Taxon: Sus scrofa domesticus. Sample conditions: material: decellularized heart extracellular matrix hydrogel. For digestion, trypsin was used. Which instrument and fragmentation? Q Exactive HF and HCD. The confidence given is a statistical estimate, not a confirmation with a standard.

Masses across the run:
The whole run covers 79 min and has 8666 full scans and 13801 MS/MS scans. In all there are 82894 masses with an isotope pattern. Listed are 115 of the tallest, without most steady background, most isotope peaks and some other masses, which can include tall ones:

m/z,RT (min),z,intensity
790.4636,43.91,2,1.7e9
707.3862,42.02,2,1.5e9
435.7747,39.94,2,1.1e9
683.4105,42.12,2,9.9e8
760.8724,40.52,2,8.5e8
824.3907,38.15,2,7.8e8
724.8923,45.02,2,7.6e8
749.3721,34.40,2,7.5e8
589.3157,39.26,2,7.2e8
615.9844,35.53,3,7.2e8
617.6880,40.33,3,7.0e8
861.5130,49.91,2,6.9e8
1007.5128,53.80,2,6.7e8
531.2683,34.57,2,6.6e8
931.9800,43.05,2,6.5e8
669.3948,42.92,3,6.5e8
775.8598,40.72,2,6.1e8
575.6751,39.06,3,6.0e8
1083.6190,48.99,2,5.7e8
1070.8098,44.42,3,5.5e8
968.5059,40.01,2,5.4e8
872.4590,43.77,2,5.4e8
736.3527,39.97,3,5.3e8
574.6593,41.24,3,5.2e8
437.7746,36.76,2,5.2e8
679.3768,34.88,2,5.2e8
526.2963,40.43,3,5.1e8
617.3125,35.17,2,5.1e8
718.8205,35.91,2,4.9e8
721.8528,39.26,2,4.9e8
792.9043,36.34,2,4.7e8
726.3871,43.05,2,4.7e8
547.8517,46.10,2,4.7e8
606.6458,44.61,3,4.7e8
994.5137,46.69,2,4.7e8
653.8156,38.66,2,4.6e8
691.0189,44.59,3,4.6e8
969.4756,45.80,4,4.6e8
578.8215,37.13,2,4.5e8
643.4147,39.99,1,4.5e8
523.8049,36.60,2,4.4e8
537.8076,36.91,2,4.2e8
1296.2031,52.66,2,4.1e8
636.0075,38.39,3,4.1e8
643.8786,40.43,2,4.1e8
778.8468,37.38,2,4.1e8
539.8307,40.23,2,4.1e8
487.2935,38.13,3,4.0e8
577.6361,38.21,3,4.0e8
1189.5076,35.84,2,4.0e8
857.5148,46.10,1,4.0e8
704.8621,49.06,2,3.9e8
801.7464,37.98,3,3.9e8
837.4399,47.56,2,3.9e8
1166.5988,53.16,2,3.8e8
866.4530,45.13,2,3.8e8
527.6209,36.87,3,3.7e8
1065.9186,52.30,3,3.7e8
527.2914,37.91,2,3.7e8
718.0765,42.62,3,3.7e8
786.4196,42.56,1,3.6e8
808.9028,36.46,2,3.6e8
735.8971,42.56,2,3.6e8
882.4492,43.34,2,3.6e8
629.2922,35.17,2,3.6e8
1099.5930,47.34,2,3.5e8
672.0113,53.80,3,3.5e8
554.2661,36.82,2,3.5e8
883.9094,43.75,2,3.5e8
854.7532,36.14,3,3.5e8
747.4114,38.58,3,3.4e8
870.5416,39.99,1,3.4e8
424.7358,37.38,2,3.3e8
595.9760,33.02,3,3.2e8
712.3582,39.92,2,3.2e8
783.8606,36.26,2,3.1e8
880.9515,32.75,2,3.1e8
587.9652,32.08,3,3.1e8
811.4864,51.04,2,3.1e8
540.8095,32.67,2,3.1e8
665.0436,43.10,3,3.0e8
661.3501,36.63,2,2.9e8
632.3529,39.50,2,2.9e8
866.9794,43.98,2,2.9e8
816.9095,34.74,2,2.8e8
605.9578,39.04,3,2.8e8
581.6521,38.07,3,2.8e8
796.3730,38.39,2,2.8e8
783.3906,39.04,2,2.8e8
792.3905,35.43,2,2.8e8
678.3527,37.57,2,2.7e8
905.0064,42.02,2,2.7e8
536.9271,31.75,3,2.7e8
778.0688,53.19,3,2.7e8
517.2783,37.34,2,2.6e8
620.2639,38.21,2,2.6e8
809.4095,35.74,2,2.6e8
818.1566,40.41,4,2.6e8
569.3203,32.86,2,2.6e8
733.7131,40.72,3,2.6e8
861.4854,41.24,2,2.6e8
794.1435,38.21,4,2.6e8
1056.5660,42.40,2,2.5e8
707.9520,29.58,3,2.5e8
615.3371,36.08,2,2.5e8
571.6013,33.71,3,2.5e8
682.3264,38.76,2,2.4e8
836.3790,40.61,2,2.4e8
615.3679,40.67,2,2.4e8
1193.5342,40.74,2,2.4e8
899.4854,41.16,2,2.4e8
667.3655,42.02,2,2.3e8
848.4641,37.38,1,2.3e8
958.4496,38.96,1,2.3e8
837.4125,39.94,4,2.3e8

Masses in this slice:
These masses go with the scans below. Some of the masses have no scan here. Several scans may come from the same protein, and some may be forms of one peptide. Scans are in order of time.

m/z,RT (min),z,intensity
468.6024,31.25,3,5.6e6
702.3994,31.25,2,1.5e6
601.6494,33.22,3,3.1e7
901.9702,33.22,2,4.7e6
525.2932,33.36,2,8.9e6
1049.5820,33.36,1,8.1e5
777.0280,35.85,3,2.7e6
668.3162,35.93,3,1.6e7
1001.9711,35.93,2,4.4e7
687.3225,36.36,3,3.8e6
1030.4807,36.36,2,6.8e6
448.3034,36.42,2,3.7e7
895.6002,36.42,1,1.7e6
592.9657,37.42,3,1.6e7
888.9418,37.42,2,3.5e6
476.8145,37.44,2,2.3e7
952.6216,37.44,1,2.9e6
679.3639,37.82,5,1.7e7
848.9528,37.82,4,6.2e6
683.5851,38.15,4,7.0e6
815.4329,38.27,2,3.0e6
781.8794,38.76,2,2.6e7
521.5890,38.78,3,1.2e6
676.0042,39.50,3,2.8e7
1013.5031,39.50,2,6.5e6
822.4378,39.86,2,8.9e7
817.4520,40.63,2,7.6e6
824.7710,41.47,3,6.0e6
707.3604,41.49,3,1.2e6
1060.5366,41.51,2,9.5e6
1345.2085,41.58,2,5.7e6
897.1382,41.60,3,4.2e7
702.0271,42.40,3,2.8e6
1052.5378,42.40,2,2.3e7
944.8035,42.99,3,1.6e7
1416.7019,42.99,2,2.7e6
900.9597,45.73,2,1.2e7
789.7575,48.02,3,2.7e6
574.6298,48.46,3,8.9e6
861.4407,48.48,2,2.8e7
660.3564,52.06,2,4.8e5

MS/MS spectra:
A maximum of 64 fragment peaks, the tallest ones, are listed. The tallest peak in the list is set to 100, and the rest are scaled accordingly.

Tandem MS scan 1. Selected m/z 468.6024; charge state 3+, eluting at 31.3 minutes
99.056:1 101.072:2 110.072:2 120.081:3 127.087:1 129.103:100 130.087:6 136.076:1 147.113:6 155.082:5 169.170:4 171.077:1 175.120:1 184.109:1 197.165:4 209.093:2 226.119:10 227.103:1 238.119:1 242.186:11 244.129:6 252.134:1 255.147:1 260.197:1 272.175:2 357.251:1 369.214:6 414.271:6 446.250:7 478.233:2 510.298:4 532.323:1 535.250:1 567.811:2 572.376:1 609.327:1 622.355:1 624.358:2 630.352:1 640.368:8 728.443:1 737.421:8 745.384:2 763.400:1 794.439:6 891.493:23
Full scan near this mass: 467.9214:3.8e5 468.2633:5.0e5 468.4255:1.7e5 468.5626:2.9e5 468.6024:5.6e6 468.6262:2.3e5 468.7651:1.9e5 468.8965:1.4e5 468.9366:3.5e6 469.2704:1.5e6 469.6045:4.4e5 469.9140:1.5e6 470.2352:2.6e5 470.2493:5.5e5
Best match: (+57.02)-VLDKPGPPEGPLK
Assignment confidence: 90%
Close rivals: none
From: Titin (A0A8D0P1X1)
Peak annotations: internal PG-CO 127.087 | a1 129.103 | y1-NH3 130.087 | y1 147.113 | internal PG 155.082 | internal PE-H2O 209.093 | internal PE 227.103 | a2 242.186 | internal DK 244.129 | internal PGP 252.134 | y2 260.197 | y3 357.251 | y7²⁺ 369.214 | y4 414.271 | y9²⁺ 446.250 | internal PGPPE 478.233 | y10²⁺ 510.298 | internal PGPPEG 535.250 | y11²⁺ 567.811 | y6-H2O 622.355 | y12²⁺ 624.358 | y6 640.368 | y7 737.421 | y8 794.439 | y9 891.493

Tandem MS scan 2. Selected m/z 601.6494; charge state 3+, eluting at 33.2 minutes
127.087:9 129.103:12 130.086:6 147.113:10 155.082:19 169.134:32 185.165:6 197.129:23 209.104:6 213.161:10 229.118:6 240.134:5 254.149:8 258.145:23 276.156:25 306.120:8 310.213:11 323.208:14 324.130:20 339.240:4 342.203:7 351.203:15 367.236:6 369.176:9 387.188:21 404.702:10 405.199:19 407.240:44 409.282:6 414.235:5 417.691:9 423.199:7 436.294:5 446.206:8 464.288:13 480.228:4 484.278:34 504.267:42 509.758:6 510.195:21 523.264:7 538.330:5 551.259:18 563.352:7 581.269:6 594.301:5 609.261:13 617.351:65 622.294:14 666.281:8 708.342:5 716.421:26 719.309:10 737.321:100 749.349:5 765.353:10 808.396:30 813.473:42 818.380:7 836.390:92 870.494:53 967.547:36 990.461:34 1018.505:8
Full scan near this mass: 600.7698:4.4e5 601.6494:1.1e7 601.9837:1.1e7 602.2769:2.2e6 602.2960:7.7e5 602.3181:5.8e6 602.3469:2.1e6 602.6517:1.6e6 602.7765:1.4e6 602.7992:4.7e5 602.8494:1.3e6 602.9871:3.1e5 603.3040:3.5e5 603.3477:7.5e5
Best match: AGVGEHADVPGPVIVEEK
Assignment confidence: 99%
Close rivals: none
From: Titin (A0A8D0P1X1)
Peak annotations: internal PG-CO 127.087 | y1-H2O 129.103 | y1-NH3 130.086 | y1 147.113 | internal PG 155.082 | internal VP-CO 169.134 | internal VI-CO 185.165 | internal VP 197.129 | internal HA 209.104 | internal VI 213.161 | internal VE 229.118 | internal VPG 254.149 | y2-H2O 258.145 | y2 276.156 | internal GEH-H2O 306.120 | internal PVI 310.213 | internal GEH 324.130 | internal IVE 342.203 | internal VPGP 351.203 | internal GPVI 367.236 | internal DVPG 369.176 | y3-H2O 387.188 | y3 405.199 | y7²⁺ 407.240 | internal PVIV 409.282 | internal VGEH 423.199 | internal PGPVI 464.288 | y9²⁺ 484.278 | y4 504.267 | a6 523.264 | b6 551.259 | internal PGPVIV 563.352 | a7 594.301 | y5 617.351 | b7 622.294 | y6 716.421 | b8-H2O 719.309 | b8 737.321 | a9 808.396 | y7 813.473 | b9-H2O 818.380 | b9 836.390 | y8 870.494 | y9 967.547 | b11 990.461

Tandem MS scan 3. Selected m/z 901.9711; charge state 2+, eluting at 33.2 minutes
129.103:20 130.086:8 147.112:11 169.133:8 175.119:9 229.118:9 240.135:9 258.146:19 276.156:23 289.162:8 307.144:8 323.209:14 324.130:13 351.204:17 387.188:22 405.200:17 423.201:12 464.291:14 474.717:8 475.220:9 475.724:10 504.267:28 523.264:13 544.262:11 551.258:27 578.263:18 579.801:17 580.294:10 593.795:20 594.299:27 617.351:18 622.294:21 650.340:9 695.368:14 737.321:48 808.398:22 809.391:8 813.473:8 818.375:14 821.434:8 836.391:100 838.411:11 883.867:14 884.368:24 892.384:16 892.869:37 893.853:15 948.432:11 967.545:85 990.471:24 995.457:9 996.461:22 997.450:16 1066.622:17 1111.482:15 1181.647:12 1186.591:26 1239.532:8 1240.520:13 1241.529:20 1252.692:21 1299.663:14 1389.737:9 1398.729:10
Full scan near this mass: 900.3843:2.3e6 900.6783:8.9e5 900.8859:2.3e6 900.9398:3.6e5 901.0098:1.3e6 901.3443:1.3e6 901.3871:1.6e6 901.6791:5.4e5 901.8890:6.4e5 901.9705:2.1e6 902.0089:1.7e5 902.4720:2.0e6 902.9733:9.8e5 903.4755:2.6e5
Same neutral mass as scan 2, at another charge and at about the same time. Shared peaks include that scan's b11, y1, y2, y3, y4, y5, y7 and y9.
Best match: AGVGEHADVPGPVIVEEK
Assignment confidence: 99%
Close rivals: none
From: Titin (A0A8D0P1X1)
Peak annotations: y1-H2O 129.103 | y1-NH3 130.086 | y1 147.112 | internal VE 229.118 | y2-H2O 258.146 | y2 276.156 | internal GEH 324.130 | internal VPGP 351.204 | y3-H2O 387.188 | y3 405.200 | internal VGEH 423.201 | internal PGPVI 464.291 | y4 504.267 | a6 523.264 | b12²⁺ 544.262 | b6 551.258 | b13²⁺ 593.795 | a7 594.299 | y5 617.351 | b7 622.294 | b14²⁺ 650.340 | y13²⁺ 695.368 | b8 737.321 | a9 808.398 | y7 813.473 | b9-H2O 818.375 | b9 836.391 | y9 967.545 | b11 990.471 | y10 1066.622 | y11 1181.647 | b13 1186.591 | y12 1252.692 | b14 1299.663 | y13 1389.737 | b15 1398.729

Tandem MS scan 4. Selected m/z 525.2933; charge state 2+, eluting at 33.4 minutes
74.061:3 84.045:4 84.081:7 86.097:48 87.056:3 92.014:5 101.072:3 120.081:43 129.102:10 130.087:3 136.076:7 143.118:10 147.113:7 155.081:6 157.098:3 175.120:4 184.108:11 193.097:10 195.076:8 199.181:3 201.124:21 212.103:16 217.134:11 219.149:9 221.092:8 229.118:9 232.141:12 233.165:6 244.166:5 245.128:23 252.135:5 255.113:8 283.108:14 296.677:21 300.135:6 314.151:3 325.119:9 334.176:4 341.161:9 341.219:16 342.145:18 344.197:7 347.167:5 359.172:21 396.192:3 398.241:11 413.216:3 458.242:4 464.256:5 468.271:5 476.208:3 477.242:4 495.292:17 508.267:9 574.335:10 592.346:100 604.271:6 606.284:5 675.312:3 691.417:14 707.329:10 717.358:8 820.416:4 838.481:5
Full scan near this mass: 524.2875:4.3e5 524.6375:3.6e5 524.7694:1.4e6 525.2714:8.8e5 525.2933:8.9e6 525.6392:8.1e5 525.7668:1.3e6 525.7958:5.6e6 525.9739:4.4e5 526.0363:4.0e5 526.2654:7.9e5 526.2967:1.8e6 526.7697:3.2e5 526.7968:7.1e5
Best match: NPFVPPGPPK
Assignment confidence: 99%
Close rivals: none
From: Titin (A0A8D0P1X1)
Peak annotations: K-NH3 immonium 84.081 | a1 87.056 | F immonium 120.081 | y1-H2O 129.102 | y1-NH3 130.087 | y1 147.113 | internal PG 155.081 | a2 184.108 | b2-NH3 195.076 | b2 212.103 | internal PF-CO 217.134 | y2 244.166 | internal PF 245.128 | internal PPG 252.135 | y6²⁺ 296.677 | b3-H2O 341.161 | y3 341.219 | b3-NH3 342.145 | internal PFV 344.197 | b3 359.172 | y4 398.241 | b4 458.242 | y9²⁺ 468.271 | y5 495.292 | y6 592.346 | y7 691.417 | y8 838.481
Apparently also in the isolation window: DILTESAGSR/2 at m/z 524.77, with y1 175.120 | b2 229.118 | y5 477.242 | y6 606.284 | y7 707.329 | y8 820.416

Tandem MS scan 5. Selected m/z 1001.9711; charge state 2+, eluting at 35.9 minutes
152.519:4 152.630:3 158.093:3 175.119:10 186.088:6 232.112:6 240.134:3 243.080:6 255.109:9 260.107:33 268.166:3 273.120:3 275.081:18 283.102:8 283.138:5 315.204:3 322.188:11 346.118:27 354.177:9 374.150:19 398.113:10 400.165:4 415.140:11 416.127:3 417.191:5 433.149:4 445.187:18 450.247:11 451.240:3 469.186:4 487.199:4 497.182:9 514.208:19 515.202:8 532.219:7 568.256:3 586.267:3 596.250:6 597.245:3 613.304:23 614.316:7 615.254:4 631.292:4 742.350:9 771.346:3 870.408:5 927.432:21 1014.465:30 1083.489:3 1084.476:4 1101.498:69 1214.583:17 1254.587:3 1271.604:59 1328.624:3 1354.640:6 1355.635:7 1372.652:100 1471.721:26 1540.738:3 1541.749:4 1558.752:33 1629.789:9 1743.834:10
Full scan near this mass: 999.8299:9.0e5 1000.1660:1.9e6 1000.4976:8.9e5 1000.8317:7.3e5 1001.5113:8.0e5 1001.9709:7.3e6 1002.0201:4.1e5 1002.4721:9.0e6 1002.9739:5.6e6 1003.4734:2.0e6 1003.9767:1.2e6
Best match: VC(+57.02)NASVTGLSSGQEYQFR
Assignment confidence: 99%
Close rivals: none
From: Titin (A0A8D0P1X1)
Peak annotations: y1-NH3 158.093 | y1 175.119 | internal NA 186.088 | a2 232.112 | internal NAS-H2O 255.109 | b2 260.107 | internal NAS 273.120 | internal C(+57.02)N 275.081 | y2 322.188 | internal C(+57.02)NA 346.118 | b3 374.150 | a4 417.191 | internal C(+57.02)NAS 433.149 | b4 445.187 | y3 450.247 | b5-H2O 514.208 | b5 532.219 | b6 631.292 | y5 742.350 | b8-H2O 771.346 | y6 870.408 | y7 927.432 | y8 1014.465 | y9-H2O 1083.489 | y9-NH3 1084.476 | y9 1101.498 | y10 1214.583 | y11-NH3 1254.587 | y11 1271.604 | y12-H2O 1354.640 | y12-NH3 1355.635 | y12 1372.652 | y13 1471.721 | y14-H2O 1540.738 | y14-H2O 13C 1541.749 | y14 1558.752 | y15 1629.789 | y16 1743.834

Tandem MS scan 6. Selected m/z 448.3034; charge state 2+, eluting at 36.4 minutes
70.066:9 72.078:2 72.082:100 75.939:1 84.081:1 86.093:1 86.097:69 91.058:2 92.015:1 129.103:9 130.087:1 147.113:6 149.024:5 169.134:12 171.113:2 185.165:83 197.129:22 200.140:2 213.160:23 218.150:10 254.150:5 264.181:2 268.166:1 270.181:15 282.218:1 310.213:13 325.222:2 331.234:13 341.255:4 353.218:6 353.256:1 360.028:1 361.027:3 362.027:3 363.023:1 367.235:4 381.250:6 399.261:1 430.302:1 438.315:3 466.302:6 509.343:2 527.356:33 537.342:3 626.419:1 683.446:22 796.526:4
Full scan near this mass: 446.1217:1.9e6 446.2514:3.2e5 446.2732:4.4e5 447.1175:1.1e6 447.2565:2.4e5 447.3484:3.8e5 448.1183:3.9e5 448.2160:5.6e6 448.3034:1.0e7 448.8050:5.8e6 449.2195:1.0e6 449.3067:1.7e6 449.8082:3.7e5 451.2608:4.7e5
Best match: VLGVPVIAK
Assignment confidence: 99%
Close rivals: none
From: Titin (A0A8D0P1X1)
Peak annotations: P immonium 70.066 | V immonium 72.082 | K-NH3 immonium 84.081 | L/I immonium 86.097 | y1-H2O 129.103 | y1-NH3 130.087 | y1 147.113 | internal VP-CO 169.134 | internal LG 171.113 | a2 185.165 | internal VP 197.129 | y2-H2O 200.140 | b2 213.160 | y2 218.150 | internal GVP 254.150 | y5²⁺ 264.181 | b3 270.181 | internal PVI 310.213 | y3 331.234 | internal GVPV 353.218 | internal LGVP 367.235 | internal PVIA 381.250 | y4 430.302 | b5 466.302 | y5 527.356 | y6 626.419 | y7 683.446 | y8 796.526

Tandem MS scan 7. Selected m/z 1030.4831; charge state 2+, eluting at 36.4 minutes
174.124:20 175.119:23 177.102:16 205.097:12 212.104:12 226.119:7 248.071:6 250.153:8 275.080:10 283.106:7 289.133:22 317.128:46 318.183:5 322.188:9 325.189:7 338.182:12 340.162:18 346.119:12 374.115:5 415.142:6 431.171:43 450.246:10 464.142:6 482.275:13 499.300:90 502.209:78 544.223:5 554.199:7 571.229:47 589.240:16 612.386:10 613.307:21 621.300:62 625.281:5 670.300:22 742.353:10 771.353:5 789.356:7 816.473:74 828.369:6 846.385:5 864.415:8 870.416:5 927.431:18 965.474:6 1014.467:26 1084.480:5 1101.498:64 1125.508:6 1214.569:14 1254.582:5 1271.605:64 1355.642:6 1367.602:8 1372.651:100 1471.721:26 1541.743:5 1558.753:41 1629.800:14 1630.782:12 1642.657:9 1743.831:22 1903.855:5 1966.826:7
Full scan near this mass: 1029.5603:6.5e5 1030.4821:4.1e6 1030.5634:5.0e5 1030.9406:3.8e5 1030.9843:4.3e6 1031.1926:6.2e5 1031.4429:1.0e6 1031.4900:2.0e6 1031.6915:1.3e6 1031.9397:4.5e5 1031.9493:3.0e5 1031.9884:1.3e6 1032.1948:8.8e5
Relative to scan 5, this peptide measures about 57.02 Da heavier. Shared peaks include that scan's y8, y9, y11, y12, y13, y14, y15 and y16. Shifted by that mass: that scan's b2 to 317.128, b3 to 431.171, b4 to 502.209, b5 to 589.240.
Best match: (+57.02)-VC(+57.02)NASVTGLSSGQEYQFR
Assignment confidence: 90%
Close rivals: none
From: Titin (A0A8D0P1X1)
Peak annotations: y1 175.119 | internal C(+57.02)N 275.080 | a2 289.133 | b2 317.128 | y2 322.188 | internal C(+57.02)NA 346.119 | b3 431.171 | y3 450.246 | b4 502.209 | b5-H2O 571.229 | b5 589.240 | y4 613.307 | b6-H2O 670.300 | y5 742.353 | b7-H2O 771.353 | b7 789.356 | b8-H2O 828.369 | b8 846.385 | y6 870.416 | y7 927.431 | y8 1014.467 | y9-NH3 1084.480 | y9 1101.498 | y11-NH3 1254.582 | y11 1271.605 | y12 1372.651 | y13 1471.721 | y14 1558.753 | y15 1629.800 | y16 1743.831 | y17 1903.855

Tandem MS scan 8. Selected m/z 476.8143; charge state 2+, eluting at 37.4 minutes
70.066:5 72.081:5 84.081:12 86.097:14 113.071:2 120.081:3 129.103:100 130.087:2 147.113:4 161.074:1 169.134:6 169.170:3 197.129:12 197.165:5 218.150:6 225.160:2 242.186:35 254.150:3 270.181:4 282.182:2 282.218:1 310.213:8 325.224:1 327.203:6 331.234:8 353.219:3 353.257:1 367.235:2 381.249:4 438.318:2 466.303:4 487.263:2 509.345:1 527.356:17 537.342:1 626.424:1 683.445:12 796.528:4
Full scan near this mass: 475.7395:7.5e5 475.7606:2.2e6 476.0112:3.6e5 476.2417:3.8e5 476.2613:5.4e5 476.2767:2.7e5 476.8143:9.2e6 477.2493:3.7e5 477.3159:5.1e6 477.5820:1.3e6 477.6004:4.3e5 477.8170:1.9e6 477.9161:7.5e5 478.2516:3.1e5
Relative to scan 6, the neutral mass is about 57.02 Da heavier. The peaks in common include that scan's y1, y2, y3, y5, y6, y7 and y8. Shifted by that mass: scan 6's b2 to 270.181, b3 to 327.203.
Best match: (+57.02)-VLGVPVIAK
Assignment confidence: 90%
Close rivals: none
From: Titin (A0A8D0P1X1)
Peak annotations: P immonium 70.066 | V immonium 72.081 | K-NH3 immonium 84.081 | L/I immonium 86.097 | a1 129.103 | y1-NH3 130.087 | y1 147.113 | internal VP-CO 169.134 | internal VP 197.129 | y2 218.150 | a2 242.186 | internal GVP 254.150 | b2 270.181 | internal PVI 310.213 | b3 327.203 | y3 331.234 | internal GVPV 353.219 | internal LGVP 367.235 | internal PVIA 381.249 | y5 527.356 | y6 626.424 | y7 683.445 | y8 796.528

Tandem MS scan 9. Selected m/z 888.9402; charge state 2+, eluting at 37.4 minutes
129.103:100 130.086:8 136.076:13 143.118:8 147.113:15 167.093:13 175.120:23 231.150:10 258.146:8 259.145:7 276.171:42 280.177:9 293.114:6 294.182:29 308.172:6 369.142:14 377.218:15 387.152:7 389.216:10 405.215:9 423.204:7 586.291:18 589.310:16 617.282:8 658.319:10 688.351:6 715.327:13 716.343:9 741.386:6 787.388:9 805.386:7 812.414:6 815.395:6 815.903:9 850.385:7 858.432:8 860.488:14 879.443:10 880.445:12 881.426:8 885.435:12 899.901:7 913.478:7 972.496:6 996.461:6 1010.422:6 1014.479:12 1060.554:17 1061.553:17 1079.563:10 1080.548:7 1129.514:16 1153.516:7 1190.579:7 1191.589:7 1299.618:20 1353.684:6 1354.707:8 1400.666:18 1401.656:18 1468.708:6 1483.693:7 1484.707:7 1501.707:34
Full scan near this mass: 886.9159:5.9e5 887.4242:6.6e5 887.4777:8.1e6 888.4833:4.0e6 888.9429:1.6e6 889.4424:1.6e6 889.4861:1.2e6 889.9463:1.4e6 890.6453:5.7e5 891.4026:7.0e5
Best match: FKTTGLDEGLEYEFK
Assignment confidence: 99%
Close rivals: none
From: Titin (A0A8D0P1X1)
Peak annotations: y1-H2O 129.103 | y1-NH3 130.086 | Y immonium 136.076 | y1 147.113 | b2-NH3 259.145 | b2 276.171 | y2 294.182 | b3 377.218 | y3-H2O 405.215 | y4 586.291 | y5 715.327 | y14²⁺ 815.395 | y14²⁺ 13C 815.903 | y7 885.435 | y8-H2O 996.461 | y8 1014.479 | y9 1129.514 | b11 1191.589 | y11 1299.618 | y12 1400.666 | b13 1483.693 | b13 13C 1484.707 | y13 1501.707

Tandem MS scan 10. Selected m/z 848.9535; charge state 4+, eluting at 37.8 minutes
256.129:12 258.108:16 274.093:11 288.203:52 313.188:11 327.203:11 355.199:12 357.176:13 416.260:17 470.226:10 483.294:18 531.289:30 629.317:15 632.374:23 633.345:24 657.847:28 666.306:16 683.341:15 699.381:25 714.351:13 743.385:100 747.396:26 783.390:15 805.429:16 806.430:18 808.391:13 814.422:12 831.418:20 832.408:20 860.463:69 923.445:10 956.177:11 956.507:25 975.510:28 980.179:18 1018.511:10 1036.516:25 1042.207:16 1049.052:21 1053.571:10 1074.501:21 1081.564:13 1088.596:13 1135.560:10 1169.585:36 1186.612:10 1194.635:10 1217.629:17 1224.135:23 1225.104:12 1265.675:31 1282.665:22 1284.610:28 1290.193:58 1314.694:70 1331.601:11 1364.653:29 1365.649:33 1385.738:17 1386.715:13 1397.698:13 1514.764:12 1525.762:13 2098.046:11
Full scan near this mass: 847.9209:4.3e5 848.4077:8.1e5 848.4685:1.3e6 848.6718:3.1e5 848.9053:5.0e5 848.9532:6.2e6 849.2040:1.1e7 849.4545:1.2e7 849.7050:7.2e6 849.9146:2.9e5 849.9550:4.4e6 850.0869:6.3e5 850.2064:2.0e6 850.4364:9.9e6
Best match: VGLGEATSVPGTVKPEDKLEAPELDLDSELRK
Assignment confidence: 90%
Close rivals: none
From: Titin (A0A8D0P1X1)
Peak annotations: internal PGT 256.129 | internal GEA 258.108 | b4 327.203 | internal KPE 355.199 | internal GLGE 357.176 | internal KPED 470.226 | internal PGTVK 483.294 | y5 632.374 | y11²⁺ 657.847 | y6 747.396 | y14-H2O²⁺ 805.429 | b9 814.422 | y23³⁺ 860.463 | y26³⁺ 956.177 | y26³⁺ 13C 956.507 | y8 975.510 | y18²⁺ 1049.052 | y9 1088.596 | y10 1217.629 | y23²⁺ 1290.193 | y11 1314.694 | y12 1385.738 | y13 1514.764

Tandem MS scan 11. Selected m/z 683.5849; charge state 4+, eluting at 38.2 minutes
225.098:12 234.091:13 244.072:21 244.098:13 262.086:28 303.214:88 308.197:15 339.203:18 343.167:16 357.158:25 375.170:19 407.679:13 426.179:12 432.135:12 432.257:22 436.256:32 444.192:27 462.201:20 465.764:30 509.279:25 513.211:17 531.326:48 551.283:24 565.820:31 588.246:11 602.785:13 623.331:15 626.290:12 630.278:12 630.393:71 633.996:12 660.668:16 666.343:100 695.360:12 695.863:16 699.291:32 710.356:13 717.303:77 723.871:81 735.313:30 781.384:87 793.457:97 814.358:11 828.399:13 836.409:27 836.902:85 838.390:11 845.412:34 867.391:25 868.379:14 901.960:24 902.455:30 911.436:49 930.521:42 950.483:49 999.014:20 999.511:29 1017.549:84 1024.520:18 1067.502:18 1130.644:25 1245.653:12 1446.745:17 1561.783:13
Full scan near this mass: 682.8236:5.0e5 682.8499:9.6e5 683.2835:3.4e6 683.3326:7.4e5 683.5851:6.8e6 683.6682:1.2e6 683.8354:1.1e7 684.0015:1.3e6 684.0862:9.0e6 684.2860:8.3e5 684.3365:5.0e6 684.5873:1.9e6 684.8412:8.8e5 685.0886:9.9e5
Best match: C(+57.02)TLSWSPPLQDGGSDISHYVVEKR
Assignment confidence: 99%
Close rivals: none
From: Titin (A0A8D0P1X1)
Peak annotations: internal SH 225.098 | a2 234.091 | b2-H2O 244.072 | b2 262.086 | y2 303.214 | internal PPL 308.197 | internal PLQ 339.203 | b3-H2O 357.158 | b3 375.170 | y3 432.257 | internal PPLQ 436.256 | b4-H2O 444.192 | b4 462.201 | y7²⁺ 465.764 | y8²⁺ 509.279 | y4 531.326 | internal PPLQD 551.283 | y9²⁺ 565.820 | y10²⁺ 623.331 | b5-H2O 630.278 | y5 630.393 | y17³⁺ 633.996 | y18³⁺ 666.343 | y12²⁺ 695.360 | y12²⁺ 13C 695.863 | b6-H2O 717.303 | y13²⁺ 723.871 | b6 735.313 | y14²⁺ 781.384 | y6 793.457 | b7-H2O 814.358 | y15-H2O²⁺ 836.409 | y15-NH3²⁺ 836.902 | y15²⁺ 845.412 | y16²⁺ 901.960 | y16²⁺ 13C 902.455 | y7 930.521 | y17²⁺ 950.483 | y18²⁺ 999.014 | y18²⁺ 13C 999.511 | y8 1017.549 | y9 1130.644 | y10 1245.653 | y13 1446.745

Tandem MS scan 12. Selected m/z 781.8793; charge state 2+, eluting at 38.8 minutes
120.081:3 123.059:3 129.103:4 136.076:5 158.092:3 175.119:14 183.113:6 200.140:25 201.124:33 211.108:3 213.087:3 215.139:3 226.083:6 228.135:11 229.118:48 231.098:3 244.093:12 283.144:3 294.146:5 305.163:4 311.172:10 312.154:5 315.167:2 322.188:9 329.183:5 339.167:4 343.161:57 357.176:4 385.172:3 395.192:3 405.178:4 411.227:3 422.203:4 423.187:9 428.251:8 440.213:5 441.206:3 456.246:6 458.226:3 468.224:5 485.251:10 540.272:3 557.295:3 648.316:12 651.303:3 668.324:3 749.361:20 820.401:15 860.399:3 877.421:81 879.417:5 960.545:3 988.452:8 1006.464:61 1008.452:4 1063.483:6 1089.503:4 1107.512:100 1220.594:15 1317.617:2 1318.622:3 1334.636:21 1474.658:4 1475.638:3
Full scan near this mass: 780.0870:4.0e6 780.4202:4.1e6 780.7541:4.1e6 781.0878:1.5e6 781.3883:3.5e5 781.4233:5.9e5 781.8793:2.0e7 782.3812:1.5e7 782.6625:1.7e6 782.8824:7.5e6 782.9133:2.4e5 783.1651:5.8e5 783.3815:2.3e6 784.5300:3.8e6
Best match: VENLTEGATYYFR
Assignment confidence: 99%
Close rivals: none
From: Titin (A0A8D0P1X1)
Peak annotations: F immonium 120.081 | Y immonium 136.076 | y1-NH3 158.092 | y1 175.119 | internal NL-CO 200.140 | a2 201.124 | b2-H2O 211.108 | internal TE-H2O 213.087 | internal LT 215.139 | internal EN-H2O 226.083 | internal NL 228.135 | b2 229.118 | internal TE 231.098 | internal EN 244.093 | y2-NH3 305.163 | internal NLT-H2O 311.172 | a3 315.167 | y2 322.188 | internal NLT 329.183 | internal ENL-H2O 339.167 | b3 343.161 | internal ENL 357.176 | a4 428.251 | b4 456.246 | internal ENLT 458.226 | y3-NH3 468.224 | y3 485.251 | b5-NH3 540.272 | b5 557.295 | y4 648.316 | b6-H2O 668.324 | y5 749.361 | y6 820.401 | y7-NH3 860.399 | y7 877.421 | y8-H2O 988.452 | y8 1006.464 | y9-H2O 1089.503 | y9 1107.512 | y10 1220.594 | y11-NH3 1317.617 | y11-NH3 13C 1318.622 | y11 1334.636

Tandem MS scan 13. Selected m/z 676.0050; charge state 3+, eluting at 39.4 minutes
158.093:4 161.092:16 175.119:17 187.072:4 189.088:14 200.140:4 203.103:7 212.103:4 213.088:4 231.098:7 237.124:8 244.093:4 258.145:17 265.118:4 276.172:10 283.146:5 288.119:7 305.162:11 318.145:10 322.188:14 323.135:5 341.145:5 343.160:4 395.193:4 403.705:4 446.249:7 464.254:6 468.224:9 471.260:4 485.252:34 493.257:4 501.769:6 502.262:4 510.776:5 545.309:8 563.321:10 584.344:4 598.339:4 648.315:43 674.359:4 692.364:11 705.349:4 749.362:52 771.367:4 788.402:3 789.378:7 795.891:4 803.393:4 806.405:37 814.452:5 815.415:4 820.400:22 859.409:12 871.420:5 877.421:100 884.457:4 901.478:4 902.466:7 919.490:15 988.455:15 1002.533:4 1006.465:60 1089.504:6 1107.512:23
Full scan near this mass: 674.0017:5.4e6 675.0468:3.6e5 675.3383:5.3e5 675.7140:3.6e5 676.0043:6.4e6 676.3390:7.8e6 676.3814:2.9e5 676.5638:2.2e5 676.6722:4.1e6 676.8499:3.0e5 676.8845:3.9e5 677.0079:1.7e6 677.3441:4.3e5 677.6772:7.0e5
Against scan 12, this peptide measures about 463.25 Da heavier. Shared peaks include scan 12's y2, y3, y4, y5, y6, y7, y8 and y9. Moved by the same mass: that scan's b2 to 692.364 (b6 here), b3 to 806.405 (b7 here), b4 to 919.490 (b8 here).
Best match: TSFKVENLTEGATYYFR
Assignment confidence: 99%
Close rivals: none
From: Titin (A0A8D0P1X1)
Peak annotations: y1-NH3 158.093 | a2 161.092 | y1 175.119 | internal EG 187.072 | b2 189.088 | internal TE-CO 203.103 | internal TE-H2O 213.088 | internal TE 231.098 | internal TY-CO 237.124 | internal EN 244.093 | internal TY 265.118 | internal FK 276.172 | internal TEG 288.119 | y2-NH3 305.162 | b3-H2O 318.145 | y2 322.188 | internal VEN 343.160 | b7-NH3²⁺ 395.193 | b7²⁺ 403.705 | b4 464.254 | y3-NH3 468.224 | internal KVEN 471.260 | y3 485.252 | b9-H2O²⁺ 501.769 | b9-NH3²⁺ 502.262 | b9²⁺ 510.776 | b5-H2O 545.309 | b5 563.321 | y4 648.315 | b6-H2O 674.359 | b6 692.364 | y5 749.362 | b7-H2O 788.402 | b7-NH3 789.378 | b7 806.405 | y6 820.400 | y7-H2O 859.409 | y7 877.421 | b8-H2O 901.478 | b8-NH3 902.466 | b8 919.490 | y8-H2O 988.455 | b9-H2O 1002.533 | y8 1006.465 | y9-H2O 1089.504 | y9 1107.512

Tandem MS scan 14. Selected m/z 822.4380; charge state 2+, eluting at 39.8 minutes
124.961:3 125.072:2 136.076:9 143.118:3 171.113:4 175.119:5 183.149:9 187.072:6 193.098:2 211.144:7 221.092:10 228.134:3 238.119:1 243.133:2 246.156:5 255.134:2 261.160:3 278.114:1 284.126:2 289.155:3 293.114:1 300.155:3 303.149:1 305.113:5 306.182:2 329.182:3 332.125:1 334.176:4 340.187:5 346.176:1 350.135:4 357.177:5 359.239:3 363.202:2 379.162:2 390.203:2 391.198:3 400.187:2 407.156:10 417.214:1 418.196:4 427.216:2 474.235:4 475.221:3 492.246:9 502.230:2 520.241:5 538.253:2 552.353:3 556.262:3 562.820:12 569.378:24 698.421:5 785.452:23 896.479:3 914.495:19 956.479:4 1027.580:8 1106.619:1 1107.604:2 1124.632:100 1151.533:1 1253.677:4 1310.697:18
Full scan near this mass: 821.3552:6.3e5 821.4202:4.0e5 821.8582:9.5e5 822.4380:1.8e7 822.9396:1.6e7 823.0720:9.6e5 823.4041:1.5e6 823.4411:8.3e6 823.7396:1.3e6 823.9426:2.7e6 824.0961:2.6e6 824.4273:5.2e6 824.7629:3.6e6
Best match: YGIGEPLESEPIIAR
Assignment confidence: 99%
Close rivals: none
From: Titin (A0A8D0P1X1)
Peak annotations: Y immonium 136.076 | internal GI-CO 143.118 | internal GI 171.113 | y1 175.119 | internal PL-CO 183.149 | internal GE 187.072 | a2 193.098 | internal PL 211.144 | b2 221.092 | internal GIG 228.134 | internal LE 243.133 | y2 246.156 | internal GEP 284.126 | internal IGE 300.155 | a3 306.182 | b3 334.176 | internal EPL 340.187 | internal GIGE 357.177 | y3 359.239 | a4 363.202 | b4 391.198 | internal PLES 427.216 | a5 492.246 | b5-H2O 502.230 | b5 520.241 | y5-NH3 552.353 | internal PLESE 556.262 | y10²⁺ 562.820 | y5 569.378 | y6 698.421 | y7 785.452 | y8-H2O 896.479 | y8 914.495 | y9 1027.580 | y10-H2O 1106.619 | y10-NH3 1107.604 | y10 1124.632 | y11 1253.677 | y12 1310.697

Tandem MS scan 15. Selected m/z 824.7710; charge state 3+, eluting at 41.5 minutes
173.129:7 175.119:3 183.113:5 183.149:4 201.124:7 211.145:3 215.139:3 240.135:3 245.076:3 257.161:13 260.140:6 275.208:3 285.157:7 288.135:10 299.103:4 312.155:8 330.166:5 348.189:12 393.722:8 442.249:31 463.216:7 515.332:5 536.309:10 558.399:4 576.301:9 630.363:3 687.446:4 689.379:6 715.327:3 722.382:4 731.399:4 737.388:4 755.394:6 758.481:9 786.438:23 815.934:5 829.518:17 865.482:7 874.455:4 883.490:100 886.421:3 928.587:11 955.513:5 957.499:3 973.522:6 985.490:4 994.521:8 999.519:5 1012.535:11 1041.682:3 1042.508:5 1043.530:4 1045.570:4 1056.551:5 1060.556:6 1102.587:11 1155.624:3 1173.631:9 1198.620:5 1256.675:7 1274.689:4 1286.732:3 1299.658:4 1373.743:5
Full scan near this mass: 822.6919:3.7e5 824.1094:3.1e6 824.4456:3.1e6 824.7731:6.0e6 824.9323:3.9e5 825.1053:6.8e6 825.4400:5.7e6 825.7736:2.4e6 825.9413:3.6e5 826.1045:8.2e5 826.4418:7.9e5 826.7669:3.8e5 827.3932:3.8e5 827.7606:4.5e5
Best match: VTEITKDSVSITWEPPLLDGGSK
Assignment confidence: 99%
Close rivals: none
From: Titin (A0A8D0P1X1)
Peak annotations: a2 173.129 | b2-H2O 183.113 | internal PL-CO 183.149 | b2 201.124 | internal PL 211.145 | internal IT 215.139 | internal TW-CO 260.140 | internal TW 288.135 | b3-H2O 312.155 | b3 330.166 | y4 348.189 | y8²⁺ 393.722 | y9²⁺ 442.249 | y5 463.216 | internal PPLLD 536.309 | y6 576.301 | y7 689.379 | y8 786.438 | y9-H2O 865.482 | b8 874.455 | y9 883.490 | b9-H2O 955.513 | b9 973.522 | y10-H2O 994.521 | y10 1012.535 | b10-NH3 1043.530 | b10 1060.556 | b11-H2O 1155.624 | b11 1173.631 | y11 1198.620 | b12-H2O 1256.675 | b12 1274.689 | y12 1299.658

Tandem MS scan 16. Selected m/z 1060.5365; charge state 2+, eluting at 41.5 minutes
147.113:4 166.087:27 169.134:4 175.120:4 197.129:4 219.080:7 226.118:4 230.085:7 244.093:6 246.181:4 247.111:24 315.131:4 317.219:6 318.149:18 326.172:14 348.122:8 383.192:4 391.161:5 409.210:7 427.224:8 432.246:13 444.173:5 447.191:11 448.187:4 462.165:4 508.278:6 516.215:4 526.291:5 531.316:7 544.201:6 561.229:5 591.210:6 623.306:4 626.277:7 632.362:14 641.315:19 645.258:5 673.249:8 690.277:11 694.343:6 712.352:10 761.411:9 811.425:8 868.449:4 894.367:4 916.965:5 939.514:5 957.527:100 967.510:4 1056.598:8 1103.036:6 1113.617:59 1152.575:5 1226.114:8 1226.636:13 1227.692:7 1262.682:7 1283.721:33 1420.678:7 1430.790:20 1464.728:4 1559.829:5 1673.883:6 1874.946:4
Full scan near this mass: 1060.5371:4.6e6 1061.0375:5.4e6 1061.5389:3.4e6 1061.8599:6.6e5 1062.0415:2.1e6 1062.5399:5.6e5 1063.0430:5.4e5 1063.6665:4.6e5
Best match: VM(+15.99)AENEFGIGVPVETVDAVK
Assignment confidence: 99%
Close rivals: none
From: Titin (A0A8D0P1X1)
Peak annotations: y1 147.113 | internal VP-CO 169.134 | internal VP 197.129 | internal M(+15.99)A 219.080 | internal EN 244.093 | y2 246.181 | b2 247.111 | internal AEN 315.131 | y3 317.219 | b3 318.149 | internal PVE 326.172 | internal M(+15.99)AE 348.122 | b4-CH4SO 383.192 | internal NEF 391.161 | y4 432.246 | internal AENE 444.173 | b4 447.191 | internal NEFG 448.187 | internal M(+15.99)AEN 462.165 | internal PVETV 526.291 | y5 531.316 | b5 561.229 | b6-CH4SO 626.277 | y6 632.362 | internal PVETVD 641.315 | b6-NH3 673.249 | b6 690.277 | y7 761.411 | b8 894.367 | y9-H2O 939.514 | y9 957.527 | y10 1056.598 | y11 1113.617 | y13 1283.721 | y14 1430.790 | y15 1559.829 | y16 1673.883

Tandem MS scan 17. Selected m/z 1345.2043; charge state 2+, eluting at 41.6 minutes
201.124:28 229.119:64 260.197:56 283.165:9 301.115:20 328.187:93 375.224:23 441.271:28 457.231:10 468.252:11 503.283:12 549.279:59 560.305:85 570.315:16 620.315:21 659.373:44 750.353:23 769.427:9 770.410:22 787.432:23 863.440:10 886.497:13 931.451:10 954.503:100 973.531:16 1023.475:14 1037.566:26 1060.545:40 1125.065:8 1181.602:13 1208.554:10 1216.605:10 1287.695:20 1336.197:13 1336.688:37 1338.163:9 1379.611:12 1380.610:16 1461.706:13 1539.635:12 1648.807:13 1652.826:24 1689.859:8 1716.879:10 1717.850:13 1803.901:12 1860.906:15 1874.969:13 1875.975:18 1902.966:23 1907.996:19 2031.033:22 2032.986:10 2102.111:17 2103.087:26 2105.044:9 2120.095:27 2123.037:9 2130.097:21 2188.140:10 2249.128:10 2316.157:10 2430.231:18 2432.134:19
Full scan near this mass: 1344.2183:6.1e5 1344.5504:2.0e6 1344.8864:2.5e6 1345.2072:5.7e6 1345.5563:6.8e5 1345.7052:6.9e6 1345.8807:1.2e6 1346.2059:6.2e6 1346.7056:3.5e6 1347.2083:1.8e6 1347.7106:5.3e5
Best match: DLVIEPDVRPGFNTYSVQVGQDLK
Assignment confidence: 99%
Close rivals: none
From: Titin (A0A8D0P1X1)
Peak annotations: a2 201.124 | b2 229.119 | y2 260.197 | internal GQD 301.115 | b3 328.187 | y3 375.224 | b4 441.271 | y4 503.283 | y5 560.305 | b5 570.315 | y6 659.373 | y7-H2O 769.427 | y7-NH3 770.410 | y7 787.432 | y8 886.497 | y17²⁺ 954.503 | y9 973.531 | b9 1037.566 | y19²⁺ 1060.545 | y20²⁺ 1125.065 | y21²⁺ 1181.602 | y23²⁺ 1287.695 | p-H2O²⁺ 1336.197 | p-NH3²⁺ 1336.688 | y15 1652.826 | b15 1716.879 | b16 1803.901 | a17 1874.969 | a17 13C 1875.975 | b17 1902.966 | y17 1907.996 | b18 2031.033 | y19 2120.095 | b19 2130.097 | y20 2249.128

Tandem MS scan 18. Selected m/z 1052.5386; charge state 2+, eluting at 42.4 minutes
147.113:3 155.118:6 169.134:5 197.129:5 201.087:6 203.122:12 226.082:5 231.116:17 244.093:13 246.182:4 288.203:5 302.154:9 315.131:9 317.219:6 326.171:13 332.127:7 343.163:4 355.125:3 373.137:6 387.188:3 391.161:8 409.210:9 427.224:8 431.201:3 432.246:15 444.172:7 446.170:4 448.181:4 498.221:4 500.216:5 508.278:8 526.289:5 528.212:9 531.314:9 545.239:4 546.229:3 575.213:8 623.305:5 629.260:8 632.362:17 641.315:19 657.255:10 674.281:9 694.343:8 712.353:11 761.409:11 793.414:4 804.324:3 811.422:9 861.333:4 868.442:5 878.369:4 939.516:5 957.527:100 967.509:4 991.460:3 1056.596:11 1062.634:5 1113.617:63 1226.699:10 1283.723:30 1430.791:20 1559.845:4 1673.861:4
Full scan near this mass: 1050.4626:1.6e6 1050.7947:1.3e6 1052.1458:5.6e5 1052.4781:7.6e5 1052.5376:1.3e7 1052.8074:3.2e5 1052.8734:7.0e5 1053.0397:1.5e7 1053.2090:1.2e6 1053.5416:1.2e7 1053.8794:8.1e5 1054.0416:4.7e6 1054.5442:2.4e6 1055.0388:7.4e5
Compared with scan 16, the neutral mass is about 16.00 Da lighter. Shared peaks include that scan's y6, y7, y9, y10, y11, y13, y14 and y15. Shifted by that mass: that scan's b2 to 231.116, b3 to 302.154, b4 to 431.201, b5 to 545.239, b6 to 674.281.
Best match: VMAENEFGIGVPVETVDAVK
Assignment confidence: 99%
Close rivals: none
From: Titin (A0A8D0P1X1)
Peak annotations: y1 147.113 | internal VP-CO 169.134 | internal VP 197.129 | internal AE 201.087 | a2 203.122 | internal EN-H2O 226.082 | b2 231.116 | internal EN 244.093 | y2 246.182 | b3 302.154 | internal AEN 315.131 | y3 317.219 | internal PVE 326.171 | internal MAE 332.127 | internal ENE-H2O 355.125 | internal ENE 373.137 | internal TVDA 387.188 | internal NEF 391.161 | b4 431.201 | y4 432.246 | internal AENE 444.172 | internal MAEN 446.170 | internal NEFG 448.181 | internal PVETV 526.289 | b5-NH3 528.212 | y5 531.314 | b5 545.239 | y6 632.362 | internal PVETVD 641.315 | b6-NH3 657.255 | b6 674.281 | y7 761.409 | b7-NH3 804.324 | b8 878.369 | y9-H2O 939.516 | y9 957.527 | b9 991.460 | y10 1056.596 | y11 1113.617 | y12 1226.699 | y13 1283.723 | y14 1430.791 | y15 1559.845

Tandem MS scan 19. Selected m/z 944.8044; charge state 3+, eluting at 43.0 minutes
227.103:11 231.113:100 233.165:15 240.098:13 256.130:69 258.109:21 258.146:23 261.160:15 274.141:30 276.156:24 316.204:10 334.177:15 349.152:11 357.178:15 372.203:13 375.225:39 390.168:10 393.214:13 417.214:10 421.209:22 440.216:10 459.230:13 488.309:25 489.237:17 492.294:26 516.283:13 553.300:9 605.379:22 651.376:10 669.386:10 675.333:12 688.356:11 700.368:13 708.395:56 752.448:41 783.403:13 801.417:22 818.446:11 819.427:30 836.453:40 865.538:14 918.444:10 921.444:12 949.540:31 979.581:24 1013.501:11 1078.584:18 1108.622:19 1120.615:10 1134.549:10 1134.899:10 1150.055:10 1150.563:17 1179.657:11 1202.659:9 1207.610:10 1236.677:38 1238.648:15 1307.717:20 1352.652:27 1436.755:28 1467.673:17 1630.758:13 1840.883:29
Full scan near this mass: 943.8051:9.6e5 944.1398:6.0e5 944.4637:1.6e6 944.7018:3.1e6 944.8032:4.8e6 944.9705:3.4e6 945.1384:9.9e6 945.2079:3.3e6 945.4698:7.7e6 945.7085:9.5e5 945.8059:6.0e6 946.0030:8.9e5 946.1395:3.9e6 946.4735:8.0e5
Best match: SSVFLSWGKPIYDGGC(+57.02)EIQGYIVEK
Assignment confidence: 99%
Close rivals: none
From: Titin (A0A8D0P1X1)
Peak annotations: internal FL-CO 233.165 | b3-H2O 256.130 | y2-H2O 258.146 | internal FL 261.160 | b3 274.141 | y2 276.156 | internal SVF 334.177 | internal QGY 349.152 | internal WGK 372.203 | y3 375.225 | a4 393.214 | b4 421.209 | y4 488.309 | internal PIYD 489.237 | b5-H2O 516.283 | y5 651.376 | y6 708.395 | y7-H2O 818.446 | y7-NH3 819.427 | y7 836.453 | y8 949.540 | y18²⁺ 1013.501 | y9 1078.584 | y20²⁺ 1150.055 | y20²⁺ 13C 1150.563 | b11 1202.659 | y12 1352.652 | y13 1467.673 | y14 1630.758 | y16 1840.883

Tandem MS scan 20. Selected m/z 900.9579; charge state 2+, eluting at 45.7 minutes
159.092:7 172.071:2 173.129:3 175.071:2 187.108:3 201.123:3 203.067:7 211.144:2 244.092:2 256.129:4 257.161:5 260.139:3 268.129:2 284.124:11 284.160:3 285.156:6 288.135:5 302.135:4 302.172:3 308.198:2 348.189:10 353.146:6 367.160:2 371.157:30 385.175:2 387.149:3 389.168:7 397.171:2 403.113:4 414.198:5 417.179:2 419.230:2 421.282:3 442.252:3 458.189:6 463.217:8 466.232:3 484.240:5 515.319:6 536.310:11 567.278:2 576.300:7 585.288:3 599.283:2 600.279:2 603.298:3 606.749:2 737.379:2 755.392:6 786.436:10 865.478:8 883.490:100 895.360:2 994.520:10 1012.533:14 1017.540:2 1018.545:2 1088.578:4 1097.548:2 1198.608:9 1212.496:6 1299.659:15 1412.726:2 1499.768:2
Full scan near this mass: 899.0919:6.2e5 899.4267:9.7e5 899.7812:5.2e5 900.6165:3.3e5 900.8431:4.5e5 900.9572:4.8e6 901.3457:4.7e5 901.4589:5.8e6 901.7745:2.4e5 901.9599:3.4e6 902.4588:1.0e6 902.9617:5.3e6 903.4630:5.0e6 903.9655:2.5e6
Against scan 15, the neutral mass is about 671.39 Da lighter. Shared peaks include scan 15's y5, y6, y8, y9, y9²⁺, y10, y11 and y12. Moved by the same mass: that scan's b8 to 203.067 (b2 here), b9 to 302.135 (b3 here), b10 to 389.168 (b4 here), b12 to 603.298 (b6 here).
Best match: DSVSITWEPPLLDGGSK
Assignment confidence: 99%
Close rivals: none
From: Titin (A0A8D0P1X1)
Peak annotations: W immonium 159.092 | internal SI-CO 173.129 | a2 175.071 | internal SV 187.108 | internal SI 201.123 | b2 203.067 | internal PL 211.144 | internal TW-CO 260.139 | b3-H2O 284.124 | internal SIT-H2O 284.160 | internal TW 288.135 | b3 302.135 | internal SIT 302.172 | internal PPL 308.198 | y4 348.189 | b4-H2O 371.157 | b4 389.168 | internal TWE 417.179 | internal PPLL 421.282 | y9²⁺ 442.252 | y5 463.217 | b5-H2O 484.240 | internal PPLLD 536.310 | y6 576.300 | b6-H2O 585.288 | b6 603.298 | y8 786.436 | y9-H2O 865.478 | y9 883.490 | y10-H2O 994.520 | y10 1012.533 | y11 1198.608 | y12 1299.659 | y14 1499.768

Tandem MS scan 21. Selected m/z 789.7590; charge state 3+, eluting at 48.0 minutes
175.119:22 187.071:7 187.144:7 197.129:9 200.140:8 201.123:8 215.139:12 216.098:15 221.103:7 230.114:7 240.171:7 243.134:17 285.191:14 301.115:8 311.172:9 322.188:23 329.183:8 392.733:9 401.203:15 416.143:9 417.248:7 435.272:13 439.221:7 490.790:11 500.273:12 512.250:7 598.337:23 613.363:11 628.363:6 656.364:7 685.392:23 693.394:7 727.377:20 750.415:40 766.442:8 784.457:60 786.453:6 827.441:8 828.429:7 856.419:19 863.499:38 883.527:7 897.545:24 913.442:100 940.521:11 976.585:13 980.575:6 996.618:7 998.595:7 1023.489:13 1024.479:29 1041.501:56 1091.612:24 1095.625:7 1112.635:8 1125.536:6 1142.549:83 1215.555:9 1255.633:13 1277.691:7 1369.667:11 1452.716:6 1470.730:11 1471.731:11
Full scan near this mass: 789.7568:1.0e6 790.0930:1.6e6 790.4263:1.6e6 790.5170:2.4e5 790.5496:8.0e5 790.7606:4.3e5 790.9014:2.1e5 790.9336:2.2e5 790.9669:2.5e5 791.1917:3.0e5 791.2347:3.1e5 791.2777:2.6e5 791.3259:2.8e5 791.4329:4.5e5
Best match: (+57.02)-VKSLEAVITNLTQGEEYLFR
Assignment confidence: 60%
Close rivals: VK(+57.02)SLEAVITNLTQGEEYLFR (confidence 10%)
Too few site-determining ions to place the modification firmly.
From: Titin (A0A8D0P1X1), if the peptide is right
Peak annotations under the best match: y1 175.119 | internal GE 187.071 | internal IT-CO 187.144 | internal IT-H2O 197.129 | internal SL 201.123 | internal IT 215.139 | internal TN 216.098 | internal TQ 230.114 | internal LE 243.134 | b2 285.191 | internal ITN-H2O 311.172 | y2 322.188 | internal ITN 329.183 | b7²⁺ 392.733 | internal SLEA 401.203 | y3 435.272 | b9-H2O²⁺ 490.790 | y8-H2O²⁺ 512.250 | y4 598.337 | b11²⁺ 613.363 | b6 685.392 | y5 727.377 | b7-H2O 766.442 | b7 784.457 | y6 856.419 | b8 897.545 | y7 913.442 | b9-H2O 980.575 | b9 998.595 | y8-H2O 1023.489 | y8-NH3 1024.479 | y8 1041.501 | b10 1112.635 | y9-NH3 1125.536 | y9 1142.549 | y10 1255.633 | y11 1369.667 | y12-H2O 1452.716 | y12 1470.730 | y12 13C 1471.731

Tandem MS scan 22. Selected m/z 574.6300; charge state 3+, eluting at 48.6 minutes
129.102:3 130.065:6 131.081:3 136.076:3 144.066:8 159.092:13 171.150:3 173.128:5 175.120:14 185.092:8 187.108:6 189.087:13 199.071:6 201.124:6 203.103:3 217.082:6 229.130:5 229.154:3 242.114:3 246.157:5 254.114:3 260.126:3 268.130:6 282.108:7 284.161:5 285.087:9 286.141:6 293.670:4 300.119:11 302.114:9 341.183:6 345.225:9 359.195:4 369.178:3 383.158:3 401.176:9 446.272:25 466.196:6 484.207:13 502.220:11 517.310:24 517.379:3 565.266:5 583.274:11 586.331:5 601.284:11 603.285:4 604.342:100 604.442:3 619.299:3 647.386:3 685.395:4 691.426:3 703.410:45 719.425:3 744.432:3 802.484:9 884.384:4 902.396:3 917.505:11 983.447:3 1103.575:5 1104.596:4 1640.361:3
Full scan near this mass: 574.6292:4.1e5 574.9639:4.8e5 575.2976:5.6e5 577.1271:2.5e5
Best match: DTTTTVWDVVSATVAR
Assignment confidence: 99%
Close rivals: none
From: Titin (A0A8D0P1X1)
Peak annotations: W immonium 159.092 | internal TV-CO 173.128 | y1 175.120 | internal TT-H2O 185.092 | internal VS 187.108 | a2 189.087 | b2-H2O 199.071 | internal TV 201.124 | internal TT 203.103 | b2 217.082 | y2-NH3 229.130 | internal SAT-H2O 242.114 | y2 246.157 | internal SAT 260.126 | y6-H2O²⁺ 293.670 | b3-H2O 300.119 | internal WD 302.114 | y3 345.225 | internal VSAT 359.195 | y4 446.272 | b5-H2O 502.220 | y5 517.310 | y6-H2O 586.331 | b6-H2O 601.284 | y6 604.342 | b6 619.299 | y7-H2O 685.395 | y7 703.410 | y8 802.484 | b8-H2O 902.396 | y9 917.505

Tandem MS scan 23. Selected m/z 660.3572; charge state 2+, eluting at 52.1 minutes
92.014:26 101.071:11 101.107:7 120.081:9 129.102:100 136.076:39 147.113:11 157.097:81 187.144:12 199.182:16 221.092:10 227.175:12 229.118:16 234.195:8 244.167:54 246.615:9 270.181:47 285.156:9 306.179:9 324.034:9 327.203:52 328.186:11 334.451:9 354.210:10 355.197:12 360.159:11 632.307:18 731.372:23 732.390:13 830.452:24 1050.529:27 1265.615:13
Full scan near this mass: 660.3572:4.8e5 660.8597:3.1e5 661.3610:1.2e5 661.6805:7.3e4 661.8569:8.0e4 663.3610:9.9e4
Best match: (+43.01)-ILGYVVEMQPK
Assignment confidence: 90%
Close rivals: none
From: Titin (A0A8D0P1X1)
Peak annotations: Q immonium 101.071 | K immonium 101.107 | a1 129.102 | Y immonium 136.076 | y1 147.113 | b1 157.097 | internal GY 221.092 | internal VE 229.118 | y2 244.167 | b2 270.181 | b3 327.203 | internal VVE 328.186 | y3-NH3 355.197 | internal VEM 360.159 | y5 632.307 | y6 731.372 | y7 830.452 | y9 1050.529

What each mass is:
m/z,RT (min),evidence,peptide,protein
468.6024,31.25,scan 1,(+57.02)-VLDKPGPPEGPLK,Titin (A0A8D0P1X1)
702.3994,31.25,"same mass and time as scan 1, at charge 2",(+57.02)-VLDKPGPPEGPLK,Titin (A0A8D0P1X1)
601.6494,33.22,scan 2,AGVGEHADVPGPVIVEEK,Titin (A0A8D0P1X1)
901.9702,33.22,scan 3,AGVGEHADVPGPVIVEEK,Titin (A0A8D0P1X1)
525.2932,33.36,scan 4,NPFVPPGPPK,Titin (A0A8D0P1X1)
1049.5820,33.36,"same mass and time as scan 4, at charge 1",NPFVPPGPPK,Titin (A0A8D0P1X1)
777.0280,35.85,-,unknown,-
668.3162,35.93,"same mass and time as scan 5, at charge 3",VC(+57.02)NASVTGLSSGQEYQFR,Titin (A0A8D0P1X1)
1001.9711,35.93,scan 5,VC(+57.02)NASVTGLSSGQEYQFR,Titin (A0A8D0P1X1)
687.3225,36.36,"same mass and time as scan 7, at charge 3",(+57.02)-VC(+57.02)NASVTGLSSGQEYQFR,Titin (A0A8D0P1X1)
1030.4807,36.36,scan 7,(+57.02)-VC(+57.02)NASVTGLSSGQEYQFR,Titin (A0A8D0P1X1)
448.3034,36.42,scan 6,VLGVPVIAK,Titin (A0A8D0P1X1)
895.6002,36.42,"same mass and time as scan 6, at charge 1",VLGVPVIAK,Titin (A0A8D0P1X1)
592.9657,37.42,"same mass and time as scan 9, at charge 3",FKTTGLDEGLEYEFK,Titin (A0A8D0P1X1)
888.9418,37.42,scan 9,FKTTGLDEGLEYEFK,Titin (A0A8D0P1X1)
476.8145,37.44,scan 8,(+57.02)-VLGVPVIAK,Titin (A0A8D0P1X1)
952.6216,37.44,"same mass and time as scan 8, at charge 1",(+57.02)-VLGVPVIAK,Titin (A0A8D0P1X1)
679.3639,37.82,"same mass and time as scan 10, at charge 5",VGLGEATSVPGTVKPEDKLEAPELDLDSELRK,Titin (A0A8D0P1X1)
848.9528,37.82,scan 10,VGLGEATSVPGTVKPEDKLEAPELDLDSELRK,Titin (A0A8D0P1X1)
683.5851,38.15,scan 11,C(+57.02)TLSWSPPLQDGGSDISHYVVEKR,Titin (A0A8D0P1X1)
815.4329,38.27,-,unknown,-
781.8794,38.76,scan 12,VENLTEGATYYFR,Titin (A0A8D0P1X1)
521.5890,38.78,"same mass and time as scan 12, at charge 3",VENLTEGATYYFR,Titin (A0A8D0P1X1)
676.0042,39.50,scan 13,TSFKVENLTEGATYYFR,Titin (A0A8D0P1X1)
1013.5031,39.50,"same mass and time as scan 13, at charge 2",TSFKVENLTEGATYYFR,Titin (A0A8D0P1X1)
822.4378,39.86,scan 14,YGIGEPLESEPIIAR,Titin (A0A8D0P1X1)
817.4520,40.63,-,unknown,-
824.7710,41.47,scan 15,VTEITKDSVSITWEPPLLDGGSK,Titin (A0A8D0P1X1)
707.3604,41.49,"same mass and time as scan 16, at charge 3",VM(+15.99)AENEFGIGVPVETVDAVK,Titin (A0A8D0P1X1)
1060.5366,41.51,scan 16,VM(+15.99)AENEFGIGVPVETVDAVK,Titin (A0A8D0P1X1)
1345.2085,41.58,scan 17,DLVIEPDVRPGFNTYSVQVGQDLK,Titin (A0A8D0P1X1)
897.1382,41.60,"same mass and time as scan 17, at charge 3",DLVIEPDVRPGFNTYSVQVGQDLK,Titin (A0A8D0P1X1)
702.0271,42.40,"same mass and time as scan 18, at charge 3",VMAENEFGIGVPVETVDAVK,Titin (A0A8D0P1X1)
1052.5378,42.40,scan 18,VMAENEFGIGVPVETVDAVK,Titin (A0A8D0P1X1)
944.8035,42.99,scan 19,SSVFLSWGKPIYDGGC(+57.02)EIQGYIVEK,Titin (A0A8D0P1X1)
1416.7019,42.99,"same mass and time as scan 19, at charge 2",SSVFLSWGKPIYDGGC(+57.02)EIQGYIVEK,Titin (A0A8D0P1X1)
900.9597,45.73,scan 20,DSVSITWEPPLLDGGSK,Titin (A0A8D0P1X1)
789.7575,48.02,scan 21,(+57.02)-VKSLEAVITNLTQGEEYLFR (uncertain),"Titin (A0A8D0P1X1), if the peptide is right"
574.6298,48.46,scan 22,DTTTTVWDVVSATVAR,Titin (A0A8D0P1X1)
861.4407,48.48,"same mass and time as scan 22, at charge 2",DTTTTVWDVVSATVAR,Titin (A0A8D0P1X1)
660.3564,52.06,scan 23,(+43.01)-ILGYVVEMQPK,Titin (A0A8D0P1X1)

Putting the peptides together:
- Scans 1, 2, 3, 4, 5, 6, 7, 8, 9, 10, 11, 12, 13, 14, 15, 16, 17, 18, 19, 20, 22 and 23: 18 peptides of Titin (A0A8D0P1X1). These scans cover residues 16460-16484, 16527-16544, 16650-16672, 16833-16856, 16972-16987, 17344-17367, 17422-17431, 17609-17640, 17780-17816, 17852-17862, 17875-17892, 17906-17914, 18172-18186, 18406-18418 and 18490-18504 of its 27034 residues. Scan 21 may belong here too.